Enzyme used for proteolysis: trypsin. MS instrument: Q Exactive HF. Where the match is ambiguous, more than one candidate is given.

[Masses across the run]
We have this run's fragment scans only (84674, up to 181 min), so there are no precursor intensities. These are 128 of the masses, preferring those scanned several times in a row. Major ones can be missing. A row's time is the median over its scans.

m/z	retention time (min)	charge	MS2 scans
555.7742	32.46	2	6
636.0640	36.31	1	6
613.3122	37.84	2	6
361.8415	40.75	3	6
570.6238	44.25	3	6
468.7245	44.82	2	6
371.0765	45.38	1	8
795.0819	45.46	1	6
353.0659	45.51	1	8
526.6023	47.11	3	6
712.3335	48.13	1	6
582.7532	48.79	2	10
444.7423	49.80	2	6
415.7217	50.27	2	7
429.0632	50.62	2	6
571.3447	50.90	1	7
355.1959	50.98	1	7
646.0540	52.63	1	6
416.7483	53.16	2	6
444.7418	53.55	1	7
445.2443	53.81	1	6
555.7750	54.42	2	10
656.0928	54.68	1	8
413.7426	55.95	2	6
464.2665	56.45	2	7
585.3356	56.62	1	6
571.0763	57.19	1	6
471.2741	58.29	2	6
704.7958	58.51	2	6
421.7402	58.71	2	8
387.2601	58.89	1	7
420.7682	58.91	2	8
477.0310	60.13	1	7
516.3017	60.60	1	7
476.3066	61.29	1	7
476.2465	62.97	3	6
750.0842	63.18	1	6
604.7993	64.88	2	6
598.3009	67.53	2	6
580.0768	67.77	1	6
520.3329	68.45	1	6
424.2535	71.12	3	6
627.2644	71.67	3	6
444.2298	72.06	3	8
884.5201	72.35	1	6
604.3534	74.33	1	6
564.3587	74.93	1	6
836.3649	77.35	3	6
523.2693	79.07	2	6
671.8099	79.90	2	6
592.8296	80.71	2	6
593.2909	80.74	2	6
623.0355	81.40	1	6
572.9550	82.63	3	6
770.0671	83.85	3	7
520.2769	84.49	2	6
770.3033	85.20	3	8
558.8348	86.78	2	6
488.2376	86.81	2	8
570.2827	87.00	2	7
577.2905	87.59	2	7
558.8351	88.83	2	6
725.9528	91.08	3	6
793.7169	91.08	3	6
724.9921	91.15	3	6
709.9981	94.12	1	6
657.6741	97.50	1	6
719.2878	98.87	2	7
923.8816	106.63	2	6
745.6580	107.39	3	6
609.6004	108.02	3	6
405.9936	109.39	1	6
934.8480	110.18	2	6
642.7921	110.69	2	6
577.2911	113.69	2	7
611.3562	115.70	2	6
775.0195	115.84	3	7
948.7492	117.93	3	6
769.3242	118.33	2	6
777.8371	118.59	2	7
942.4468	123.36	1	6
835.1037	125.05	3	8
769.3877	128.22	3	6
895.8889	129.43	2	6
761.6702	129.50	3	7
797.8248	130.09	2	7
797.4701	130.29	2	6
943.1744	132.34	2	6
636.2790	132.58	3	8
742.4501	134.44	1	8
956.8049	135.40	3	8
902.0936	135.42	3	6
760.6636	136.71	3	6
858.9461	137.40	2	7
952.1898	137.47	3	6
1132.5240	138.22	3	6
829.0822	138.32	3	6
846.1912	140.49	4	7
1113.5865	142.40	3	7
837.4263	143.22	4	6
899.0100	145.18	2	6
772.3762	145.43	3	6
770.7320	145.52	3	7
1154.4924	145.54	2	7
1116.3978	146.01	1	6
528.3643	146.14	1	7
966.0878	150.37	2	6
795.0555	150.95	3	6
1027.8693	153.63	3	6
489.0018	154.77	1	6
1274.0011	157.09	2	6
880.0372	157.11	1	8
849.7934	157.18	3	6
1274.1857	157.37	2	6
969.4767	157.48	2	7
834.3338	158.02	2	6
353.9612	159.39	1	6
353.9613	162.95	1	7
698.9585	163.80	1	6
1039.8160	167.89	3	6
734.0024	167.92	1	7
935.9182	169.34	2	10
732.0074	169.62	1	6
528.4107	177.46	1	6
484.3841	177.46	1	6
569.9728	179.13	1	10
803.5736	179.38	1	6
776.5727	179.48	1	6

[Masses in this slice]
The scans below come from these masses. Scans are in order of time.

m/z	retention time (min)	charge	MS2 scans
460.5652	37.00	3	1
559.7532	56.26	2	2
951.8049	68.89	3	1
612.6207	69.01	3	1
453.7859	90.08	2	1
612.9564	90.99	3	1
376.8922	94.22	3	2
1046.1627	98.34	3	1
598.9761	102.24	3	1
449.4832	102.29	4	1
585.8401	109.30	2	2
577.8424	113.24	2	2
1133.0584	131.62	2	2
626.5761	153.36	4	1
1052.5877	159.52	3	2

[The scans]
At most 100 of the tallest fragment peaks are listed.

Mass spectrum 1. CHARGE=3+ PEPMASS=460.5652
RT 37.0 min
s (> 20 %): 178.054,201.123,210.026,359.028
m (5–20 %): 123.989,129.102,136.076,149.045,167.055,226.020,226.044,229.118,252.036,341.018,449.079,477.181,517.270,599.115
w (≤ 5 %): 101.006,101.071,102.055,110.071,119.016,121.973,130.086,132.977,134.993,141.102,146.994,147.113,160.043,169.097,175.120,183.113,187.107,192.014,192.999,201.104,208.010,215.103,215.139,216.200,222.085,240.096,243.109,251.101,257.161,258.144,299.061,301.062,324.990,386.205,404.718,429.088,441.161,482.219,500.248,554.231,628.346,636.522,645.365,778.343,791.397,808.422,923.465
Possible identities:
  VDLEDYKNQQK 90%
Matched peaks: 147.113 (y1), 517.270 (y4), 645.365 (y5), 808.422 (y6), 404.718 (y6(2+)), 923.465 (y7), 215.103 (b2), 129.102 (y1-H2O), 130.086 (y1-NH3), 257.161 (y2-H2O), 258.144 (y2-NH3), 386.205 (y3-NH3), 500.248 (y4-NH3), 628.346 (y5-NH3), 791.397 (y6-NH3), 187.107 (a2), 101.071 (Q immonium), 102.055 (E immonium), 136.076 (Y immonium)

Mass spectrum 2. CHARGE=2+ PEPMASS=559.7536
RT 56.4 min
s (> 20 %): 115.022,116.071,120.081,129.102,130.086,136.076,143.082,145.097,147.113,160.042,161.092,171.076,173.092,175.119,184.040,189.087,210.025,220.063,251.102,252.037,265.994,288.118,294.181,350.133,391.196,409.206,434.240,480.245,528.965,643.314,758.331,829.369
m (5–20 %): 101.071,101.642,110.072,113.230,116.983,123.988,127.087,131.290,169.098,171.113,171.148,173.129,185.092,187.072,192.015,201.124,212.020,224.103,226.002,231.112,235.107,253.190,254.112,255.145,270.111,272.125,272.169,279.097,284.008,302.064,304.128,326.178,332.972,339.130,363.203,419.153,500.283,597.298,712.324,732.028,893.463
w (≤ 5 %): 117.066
Possible identities:
  TSTADYAS(+27.99)FK 90%
Matched peaks: 147.113 (y1), 294.181 (y2), 409.206 (y3), 480.245 (y4), 643.314 (y5), 758.331 (y6), 829.369 (y7), 189.087 (b2), 129.102 (y1-H2O), 130.086 (y1-NH3), 391.196 (y3-H2O), 171.076 (b2-H2O), 272.125 (b3-H2O), 161.092 (a2), 145.097 (internal TA-CO), 173.092 (internal TA), 187.072 (internal AD), 235.107 (internal YA), 251.102 (internal DY-CO), 279.097 (internal DY), 288.118 (internal TAD), 350.133 (internal ADY), 120.081 (F immonium), 136.076 (Y immonium)

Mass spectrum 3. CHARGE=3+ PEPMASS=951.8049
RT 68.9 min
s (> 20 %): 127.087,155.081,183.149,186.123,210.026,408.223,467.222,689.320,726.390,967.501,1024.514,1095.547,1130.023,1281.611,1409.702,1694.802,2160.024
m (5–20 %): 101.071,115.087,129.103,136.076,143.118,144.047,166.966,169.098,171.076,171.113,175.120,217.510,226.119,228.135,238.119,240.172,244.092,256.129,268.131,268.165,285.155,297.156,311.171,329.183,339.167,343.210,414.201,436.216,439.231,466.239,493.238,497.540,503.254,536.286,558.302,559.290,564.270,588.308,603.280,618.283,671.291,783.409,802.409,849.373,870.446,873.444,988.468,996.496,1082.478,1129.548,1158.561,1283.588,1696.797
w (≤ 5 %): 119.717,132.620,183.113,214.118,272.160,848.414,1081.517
Possible identities:
  GLTGPIGPP(+15.99)GPAGAP(+15.99)GDKGEAGPSGPAGPTGAR 35%
Matched peaks: 175.120 (y1), 558.302 (y6), 726.390 (y8), 783.409 (y9), 870.446 (y10), 967.501 (y11), 1024.514 (y12), 1095.547 (y13), 1281.611 (y15), 1409.702 (y16), 1694.802 (y19), 1129.548 (y26(2+)), 171.113 (b2), 272.160 (b3), 329.183 (b4), 311.171 (b4-H2O), 408.223 (b5-H2O), 143.118 (a2), 127.087 (internal GP-CO), 155.081 (internal GP), 169.098 (internal PA), 171.076 (internal P(+15.99)G), 186.123 (internal KG), 226.119 (internal GPA), 238.119 (internal TGP-H2O), 256.129 (internal TGP), 268.131 (internal GPP(+15.99)), 268.165 (internal GPI), 297.156 (internal PAGA), 339.167 (internal P(+15.99)GPA), 414.201 (internal P(+15.99)GDK), 436.216 (internal PP(+15.99)GPA), 467.222 (internal P(+15.99)GPAGA), 493.238 (internal PP(+15.99)GPAG)

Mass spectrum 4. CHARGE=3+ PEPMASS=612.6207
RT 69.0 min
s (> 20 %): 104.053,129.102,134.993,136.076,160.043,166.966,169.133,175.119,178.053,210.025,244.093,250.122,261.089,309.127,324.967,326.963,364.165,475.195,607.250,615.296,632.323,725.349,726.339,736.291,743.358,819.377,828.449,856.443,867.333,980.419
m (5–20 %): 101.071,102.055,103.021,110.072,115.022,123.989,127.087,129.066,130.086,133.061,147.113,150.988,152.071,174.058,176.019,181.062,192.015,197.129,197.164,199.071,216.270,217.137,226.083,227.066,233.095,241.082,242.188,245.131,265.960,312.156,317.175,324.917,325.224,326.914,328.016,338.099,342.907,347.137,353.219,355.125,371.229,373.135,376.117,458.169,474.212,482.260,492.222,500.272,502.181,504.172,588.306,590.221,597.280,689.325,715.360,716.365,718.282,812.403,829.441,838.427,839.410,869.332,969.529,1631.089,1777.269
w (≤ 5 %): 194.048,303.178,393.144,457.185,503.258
Possible identities:
  KLEEDQIIMEDQNCK 90%
Matched peaks: 147.113 (y1), 250.122 (y2), 364.165 (y3), 492.222 (y4), 607.250 (y5), 736.291 (y6), 867.333 (y7), 980.419 (y8), 242.188 (b2), 371.229 (b3), 500.272 (b4), 615.296 (b5), 743.358 (b6), 856.443 (b7), 969.529 (b8), 129.102 (y1-H2O), 130.086 (y1-NH3), 233.095 (y2-NH3), 347.137 (y3-NH3), 474.212 (y4-H2O), 475.195 (y4-NH3), 590.221 (y5-NH3), 718.282 (y6-H2O), 353.219 (b3-H2O), 482.260 (b4-H2O), 725.349 (b6-H2O), 726.339 (b6-NH3), 838.427 (b7-H2O), 839.410 (b7-NH3), 715.360 (a6), 828.449 (a7), 217.137 (internal IM-CO), 244.093 (internal DQ), 245.131 (internal IM), 261.089 (internal ME), 355.125 (internal EDQ-H2O), 373.135 (internal EDQ), 376.117 (internal MED), 502.181 (internal EEDQ), 101.071 (Q immonium), 102.055 (E immonium), 104.053 (M immonium)

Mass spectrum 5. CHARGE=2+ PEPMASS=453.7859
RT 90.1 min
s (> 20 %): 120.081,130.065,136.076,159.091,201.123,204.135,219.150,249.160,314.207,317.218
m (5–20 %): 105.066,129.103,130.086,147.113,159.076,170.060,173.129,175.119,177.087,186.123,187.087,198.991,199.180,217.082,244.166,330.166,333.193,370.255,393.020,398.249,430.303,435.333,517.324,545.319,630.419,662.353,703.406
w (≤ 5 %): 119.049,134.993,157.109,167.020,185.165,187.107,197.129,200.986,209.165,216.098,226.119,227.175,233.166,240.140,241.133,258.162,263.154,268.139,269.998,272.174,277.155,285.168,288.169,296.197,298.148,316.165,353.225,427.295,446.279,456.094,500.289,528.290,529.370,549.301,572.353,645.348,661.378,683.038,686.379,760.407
Possible identities:
  YITVLLGK 99%
Matched peaks: 147.113 (y1), 204.135 (y2), 317.218 (y3), 430.303 (y4), 529.370 (y5), 630.419 (y6), 277.155 (b2), 129.103 (y1-H2O), 130.086 (y1-NH3), 186.123 (y2-H2O), 187.107 (y2-NH3), 249.160 (a2), 296.197 (internal ITV-H2O), 314.207 (internal ITV), 427.295 (internal ITVL), 136.076 (Y immonium)

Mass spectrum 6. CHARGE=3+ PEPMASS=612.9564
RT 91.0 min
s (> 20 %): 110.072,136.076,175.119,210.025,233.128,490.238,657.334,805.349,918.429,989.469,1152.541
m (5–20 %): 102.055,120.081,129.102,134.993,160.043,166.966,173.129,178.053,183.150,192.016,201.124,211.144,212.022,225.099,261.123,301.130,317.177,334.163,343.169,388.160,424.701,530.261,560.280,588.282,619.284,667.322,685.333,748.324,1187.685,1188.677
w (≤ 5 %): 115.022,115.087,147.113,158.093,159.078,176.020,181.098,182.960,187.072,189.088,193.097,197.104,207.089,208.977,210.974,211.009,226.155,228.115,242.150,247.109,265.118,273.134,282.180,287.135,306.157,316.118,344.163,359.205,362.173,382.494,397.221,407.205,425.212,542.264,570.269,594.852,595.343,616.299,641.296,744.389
Possible identities:
  PYTVSHYAIGEEWER 99%
Matched peaks: 175.119 (y1), 490.238 (y3), 619.284 (y4), 748.324 (y5), 805.349 (y6), 918.429 (y7), 989.469 (y8), 1152.541 (y9), 261.123 (b2), 362.173 (b3), 685.333 (b6), 343.169 (b6(2+)), 424.701 (b7(2+)), 158.093 (y1-NH3), 287.135 (y2-NH3), 344.163 (b3-H2O), 530.261 (b5-H2O), 667.322 (b6-H2O), 334.163 (b6-H2O(2+)), 233.128 (a2), 657.334 (a6), 159.078 (internal GE-CO), 173.129 (internal TV-CO), 187.072 (internal GE), 197.104 (internal SH-CO), 201.124 (internal TV), 207.089 (internal SH-H2O), 225.099 (internal SH), 242.150 (internal AIG), 247.109 (internal YT-H2O), 265.118 (internal YT), 273.134 (internal HY-CO), 301.130 (internal HY), 388.160 (internal SHY), 425.212 (internal TVSH), 102.055 (E immonium), 110.072 (H immonium), 136.076 (Y immonium)

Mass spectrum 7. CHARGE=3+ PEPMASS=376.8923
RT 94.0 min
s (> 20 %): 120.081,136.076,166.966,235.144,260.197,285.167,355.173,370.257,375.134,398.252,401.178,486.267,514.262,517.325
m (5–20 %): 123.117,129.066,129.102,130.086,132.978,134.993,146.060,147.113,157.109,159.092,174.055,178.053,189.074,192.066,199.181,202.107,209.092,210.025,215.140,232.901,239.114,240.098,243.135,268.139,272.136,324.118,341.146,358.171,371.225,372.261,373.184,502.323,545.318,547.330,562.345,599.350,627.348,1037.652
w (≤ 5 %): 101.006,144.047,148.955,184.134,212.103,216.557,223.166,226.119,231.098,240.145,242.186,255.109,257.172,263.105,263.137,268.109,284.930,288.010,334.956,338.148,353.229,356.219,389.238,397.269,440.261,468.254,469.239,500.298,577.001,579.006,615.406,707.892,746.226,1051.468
Possible identities:
  GEAQKLLELK 90%
Matched peaks: 147.113 (y1), 260.197 (y2), 389.238 (y3), 502.323 (y4), 615.406 (y5), 514.262 (b5), 627.348 (b6), 129.102 (y1-H2O), 130.086 (y1-NH3), 242.186 (y2-H2O), 371.225 (y3-H2O), 240.098 (b3-H2O), 486.267 (a5), 599.350 (a6)

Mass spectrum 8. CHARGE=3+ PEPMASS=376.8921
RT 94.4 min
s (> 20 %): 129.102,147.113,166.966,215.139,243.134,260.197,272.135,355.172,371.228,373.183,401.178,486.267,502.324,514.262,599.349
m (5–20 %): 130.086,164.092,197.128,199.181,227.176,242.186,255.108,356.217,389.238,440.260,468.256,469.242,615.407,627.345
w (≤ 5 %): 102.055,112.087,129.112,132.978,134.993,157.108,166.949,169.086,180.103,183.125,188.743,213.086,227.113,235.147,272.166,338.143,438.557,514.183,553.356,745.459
Same precursor as scan 7 and at about the same time. Recurring here: that scan's b5, b6, y1, y2, y3, y4 and y5.
Possible identities:
  GEAQKLLELK 99%
Matched peaks: 147.113 (y1), 260.197 (y2), 389.238 (y3), 502.324 (y4), 615.407 (y5), 514.262 (b5), 627.345 (b6), 129.102 (y1-H2O), 130.086 (y1-NH3), 242.186 (y2-H2O), 371.228 (y3-H2O), 486.267 (a5), 599.349 (a6), 356.217 (internal LLE), 102.055 (E immonium)

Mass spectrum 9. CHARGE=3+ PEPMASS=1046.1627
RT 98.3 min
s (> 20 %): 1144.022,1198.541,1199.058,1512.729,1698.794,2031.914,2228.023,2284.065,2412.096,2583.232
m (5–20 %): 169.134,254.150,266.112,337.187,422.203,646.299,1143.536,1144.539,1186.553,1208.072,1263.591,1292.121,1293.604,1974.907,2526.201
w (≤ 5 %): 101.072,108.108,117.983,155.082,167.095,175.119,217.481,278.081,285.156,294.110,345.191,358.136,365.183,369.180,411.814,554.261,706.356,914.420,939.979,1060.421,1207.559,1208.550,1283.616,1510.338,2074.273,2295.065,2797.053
Possible identities:
  GDQGPVGLQGPVGFEGEP(+15.99)GRP(+15.99)GSP(+15.99)GLP(+15.99)GMP(+15.99)GR 30%
  GDQGPVGLQGPVGFEGEP(+15.99)GRP(+15.99)GSP(+15.99)GLPGM(+15.99)P(+15.99)GR 10%
Matched peaks, assuming the first: 175.119 (y1), 345.191 (y3), 646.299 (y6), 1186.553 (y12), 1512.729 (y15), 1698.794 (y17), 914.420 (y18(2+)), 1974.907 (y19), 2031.914 (y20), 2228.023 (y22), 2526.201 (y25), 1263.591 (y25(2+)), 2583.232 (y26), 1292.121 (y26(2+)), 358.136 (b4), 554.261 (b6), 1198.541 (y24-NH3(2+)), 1283.616 (y26-NH3(2+)), 706.356 (b8-H2O), 1293.604 (b27-H2O(2+)), 155.082 (internal GP), 254.150 (internal GPV), 101.072 (Q immonium)

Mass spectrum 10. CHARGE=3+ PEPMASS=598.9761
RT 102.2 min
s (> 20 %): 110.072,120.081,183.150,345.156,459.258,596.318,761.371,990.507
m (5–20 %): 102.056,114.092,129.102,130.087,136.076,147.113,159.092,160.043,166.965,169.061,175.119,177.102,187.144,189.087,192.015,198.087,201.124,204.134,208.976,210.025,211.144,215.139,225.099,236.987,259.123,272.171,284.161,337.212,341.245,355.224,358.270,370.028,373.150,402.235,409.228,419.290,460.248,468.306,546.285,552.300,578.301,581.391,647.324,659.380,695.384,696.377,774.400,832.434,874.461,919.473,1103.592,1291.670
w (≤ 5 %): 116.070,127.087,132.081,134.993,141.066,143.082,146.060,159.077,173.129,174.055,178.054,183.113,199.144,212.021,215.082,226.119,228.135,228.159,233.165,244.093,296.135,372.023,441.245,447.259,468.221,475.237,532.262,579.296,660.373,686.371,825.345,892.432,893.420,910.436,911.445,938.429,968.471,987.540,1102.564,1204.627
Possible identities:
  EGGFLSTLASHVHGPTGK 99%
Matched peaks: 147.113 (y1), 204.134 (y2), 402.235 (y4), 459.258 (y5), 596.318 (y6), 695.384 (y7), 832.434 (y8), 919.473 (y9), 460.248 (y9(2+)), 990.507 (y10), 1103.592 (y11), 552.300 (y11(2+)), 1204.627 (y12), 1291.670 (y13), 244.093 (b3), 129.102 (y1-H2O), 130.087 (y1-NH3), 441.245 (y5-H2O), 578.301 (y6-H2O), 579.296 (y6-NH3), 169.061 (b2-H2O), 373.150 (b4-H2O), 102.056 (a1), 159.077 (a2), 296.135 (internal ASH), 110.072 (H immonium), 120.081 (F immonium)

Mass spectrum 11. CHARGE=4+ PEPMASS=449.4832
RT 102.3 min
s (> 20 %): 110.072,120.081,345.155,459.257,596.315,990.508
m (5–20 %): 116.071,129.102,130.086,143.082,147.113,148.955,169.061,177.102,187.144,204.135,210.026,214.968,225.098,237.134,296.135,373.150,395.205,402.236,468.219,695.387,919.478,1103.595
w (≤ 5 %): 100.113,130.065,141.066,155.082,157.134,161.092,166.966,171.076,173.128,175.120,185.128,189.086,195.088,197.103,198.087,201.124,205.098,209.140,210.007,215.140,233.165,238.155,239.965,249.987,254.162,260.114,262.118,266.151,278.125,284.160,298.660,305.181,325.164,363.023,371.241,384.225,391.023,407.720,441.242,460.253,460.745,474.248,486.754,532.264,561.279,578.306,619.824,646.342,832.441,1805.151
The same neutral mass as scan 10, in a different charge state and at about the same time. The peaks in common include scan 10's y4, y5, y6, y7, y8, y9, y10 and y11.
Possible identities:
  EGGFLSTLASHVHGPTGK 99%
Matched peaks: 147.113 (y1), 204.135 (y2), 305.181 (y3), 402.236 (y4), 459.257 (y5), 596.315 (y6), 298.660 (y6(2+)), 695.387 (y7), 832.441 (y8), 919.478 (y9), 990.508 (y10), 1103.595 (y11), 646.342 (y13(2+)), 129.102 (y1-H2O), 130.086 (y1-NH3), 384.225 (y4-H2O), 441.242 (y5-H2O), 578.306 (y6-H2O), 407.720 (y8-H2O(2+)), 486.754 (y10-H2O(2+)), 169.061 (b2-H2O), 373.150 (b4-H2O), 155.082 (internal GP), 157.134 (internal LA-CO), 161.092 (internal ST-CO), 171.076 (internal ST-H2O), 173.128 (internal LS-CO), 177.102 (internal GF-CO), 185.128 (internal LA), 187.144 (internal TL-CO), 189.086 (internal ST), 195.088 (internal HG), 197.103 (internal SH-CO), 201.124 (internal LS), 205.098 (internal GF), 209.140 (internal HV-CO), 215.140 (internal TL), 225.098 (internal SH), 237.134 (internal HV), 262.118 (internal GGF), 278.125 (internal ASH-H2O), 296.135 (internal ASH), 395.205 (internal ASHV), 110.072 (H immonium), 120.081 (F immonium)

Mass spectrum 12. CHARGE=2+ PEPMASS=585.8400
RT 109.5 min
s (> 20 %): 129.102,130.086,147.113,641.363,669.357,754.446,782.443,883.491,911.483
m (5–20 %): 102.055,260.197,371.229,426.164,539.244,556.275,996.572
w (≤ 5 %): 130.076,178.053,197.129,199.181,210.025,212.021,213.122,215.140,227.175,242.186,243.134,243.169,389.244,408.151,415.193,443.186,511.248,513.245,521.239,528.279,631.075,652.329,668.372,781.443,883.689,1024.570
Relative to scan 7, the neutral mass is about 42.01 Da heavier. The peaks in common include that scan's y1, y2 and y3. Moved by the same mass: that scan's b5 to 556.275, b6 to 669.357.
Possible identities:
  (+42.01)-GEAQKLLELK 90%
Matched peaks: 147.113 (y1), 260.197 (y2), 389.244 (y3), 556.275 (b5), 669.357 (b6), 782.443 (b7), 911.483 (b8), 1024.570 (b9), 129.102 (y1-H2O), 130.086 (y1-NH3), 242.186 (y2-H2O), 243.169 (y2-NH3), 371.229 (y3-H2O), 539.244 (b5-NH3), 652.329 (b6-NH3), 528.279 (a5), 641.363 (a6), 754.446 (a7), 883.491 (a8), 996.572 (a9), 199.181 (internal LL-CO), 215.140 (internal LE-CO), 227.175 (internal LL), 243.134 (internal LE), 102.055 (E immonium)

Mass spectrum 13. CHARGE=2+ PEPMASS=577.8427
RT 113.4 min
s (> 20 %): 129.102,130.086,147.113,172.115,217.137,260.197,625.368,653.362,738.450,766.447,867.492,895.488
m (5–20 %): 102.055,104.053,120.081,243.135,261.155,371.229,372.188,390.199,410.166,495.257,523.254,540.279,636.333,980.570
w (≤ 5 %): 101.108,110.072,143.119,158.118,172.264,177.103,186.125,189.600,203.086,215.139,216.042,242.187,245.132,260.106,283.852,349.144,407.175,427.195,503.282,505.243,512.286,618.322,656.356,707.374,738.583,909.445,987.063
Relative to scan 7, this peptide measures about 26.02 Da heavier. The peaks in common include that scan's y1 and y2. Shifted by that mass: scan 7's b5 to 540.279, b6 to 653.362.
Possible identities:
  (+26.02)-GEAQKLLELK 90%
Matched peaks: 147.113 (y1), 260.197 (y2), 540.279 (b5), 653.362 (b6), 766.447 (b7), 895.488 (b8), 129.102 (y1-H2O), 130.086 (y1-NH3), 242.187 (y2-H2O), 371.229 (y3-H2O), 523.254 (b5-NH3), 636.333 (b6-NH3), 512.286 (a5), 625.368 (a6), 738.450 (a7), 867.492 (a8), 215.139 (internal LE-CO), 243.135 (internal LE), 101.108 (K immonium), 102.055 (E immonium)

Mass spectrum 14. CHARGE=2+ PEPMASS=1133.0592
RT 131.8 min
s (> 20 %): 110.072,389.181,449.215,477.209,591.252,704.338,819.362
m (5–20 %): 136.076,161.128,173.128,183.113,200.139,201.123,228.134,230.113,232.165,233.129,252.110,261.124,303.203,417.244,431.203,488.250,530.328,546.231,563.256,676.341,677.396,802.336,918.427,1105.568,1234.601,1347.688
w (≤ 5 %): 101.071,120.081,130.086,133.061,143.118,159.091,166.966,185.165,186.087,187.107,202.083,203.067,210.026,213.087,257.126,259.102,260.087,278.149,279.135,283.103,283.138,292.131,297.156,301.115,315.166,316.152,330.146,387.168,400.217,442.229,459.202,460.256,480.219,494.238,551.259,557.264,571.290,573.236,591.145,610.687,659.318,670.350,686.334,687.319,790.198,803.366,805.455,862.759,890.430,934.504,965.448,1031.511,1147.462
Possible identities:
  VHFCYDVRTLIDLDDQ[+0.9840]RR 30%
Matched peaks: 918.427 (y7), 1031.511 (y8), 1234.601 (b10), 1347.688 (b11), 110.072 (H immonium), 120.081 (F immonium), 136.076 (Y immonium)

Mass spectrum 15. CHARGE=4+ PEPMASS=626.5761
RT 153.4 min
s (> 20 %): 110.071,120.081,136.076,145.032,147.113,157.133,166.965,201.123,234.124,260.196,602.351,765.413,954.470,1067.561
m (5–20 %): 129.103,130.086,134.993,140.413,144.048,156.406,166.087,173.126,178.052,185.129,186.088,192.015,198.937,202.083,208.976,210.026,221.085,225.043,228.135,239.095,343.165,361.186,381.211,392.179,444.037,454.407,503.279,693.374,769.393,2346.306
Possible identities:
  NFVASHIANILNSEDLYVQDLK 90%
Matched peaks: 147.113 (y1), 260.196 (y2), 503.279 (y4), 602.351 (y5), 765.413 (y6), 361.186 (b3), 769.393 (b7), 954.470 (b9), 1067.561 (b10), 129.103 (y1-H2O), 130.086 (y1-NH3), 234.124 (a2), 157.133 (internal IA-CO), 185.129 (internal IA), 186.088 (internal AN), 202.083 (internal NS), 228.135 (internal NI), 392.179 (internal DLY), 110.071 (H immonium), 120.081 (F immonium), 136.076 (Y immonium)

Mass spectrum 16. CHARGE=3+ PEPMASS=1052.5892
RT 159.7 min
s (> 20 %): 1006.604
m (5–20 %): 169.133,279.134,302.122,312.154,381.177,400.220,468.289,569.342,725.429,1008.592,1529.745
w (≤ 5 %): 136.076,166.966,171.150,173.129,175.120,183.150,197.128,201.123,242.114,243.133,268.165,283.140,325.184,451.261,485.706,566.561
Possible identities:
  VVGGSVPLESSVLVSIEPVDSVPALGVTPPVR 60%
Matched peaks: 175.120 (y1), 468.289 (y4), 569.342 (y5), 725.429 (y7), 1006.604 (y10), 400.220 (b5), 451.261 (y4-NH3), 171.150 (a2), 169.133 (internal VP-CO), 173.129 (internal SI-CO), 197.128 (internal VP), 201.123 (internal SI), 243.133 (internal LE), 268.165 (internal VPA), 312.154 (internal PVD)

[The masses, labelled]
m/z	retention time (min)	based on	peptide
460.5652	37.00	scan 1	VDLEDYKNQQK
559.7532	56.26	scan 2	TSTADYAS(+27.99)FK
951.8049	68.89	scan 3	GLTGPIGPP(+15.99)GPAGAP(+15.99)GDKGEAGPSGPAGPTGAR (only a guess)
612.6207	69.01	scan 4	KLEEDQIIMEDQNCK
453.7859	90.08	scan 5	YITVLLGK
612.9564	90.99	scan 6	PYTVSHYAIGEEWER
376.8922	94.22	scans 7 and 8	GEAQKLLELK
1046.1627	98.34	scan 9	GDQGPVGLQGPVGFEGEP(+15.99)GRP(+15.99)GSP(+15.99)GLP(+15.99)GMP(+15.99)GR (only a guess)
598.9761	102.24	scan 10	EGGFLSTLASHVHGPTGK
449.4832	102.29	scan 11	EGGFLSTLASHVHGPTGK
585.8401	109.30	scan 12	(+42.01)-GEAQKLLELK
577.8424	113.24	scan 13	(+26.02)-GEAQKLLELK
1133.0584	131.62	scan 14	VHFCYDVRTLIDLDDQ[+0.9840]RR (only a guess)
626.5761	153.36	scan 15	NFVASHIANILNSEDLYVQDLK
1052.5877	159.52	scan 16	VVGGSVPLESSVLVSIEPVDSVPALGVTPPVR (uncertain)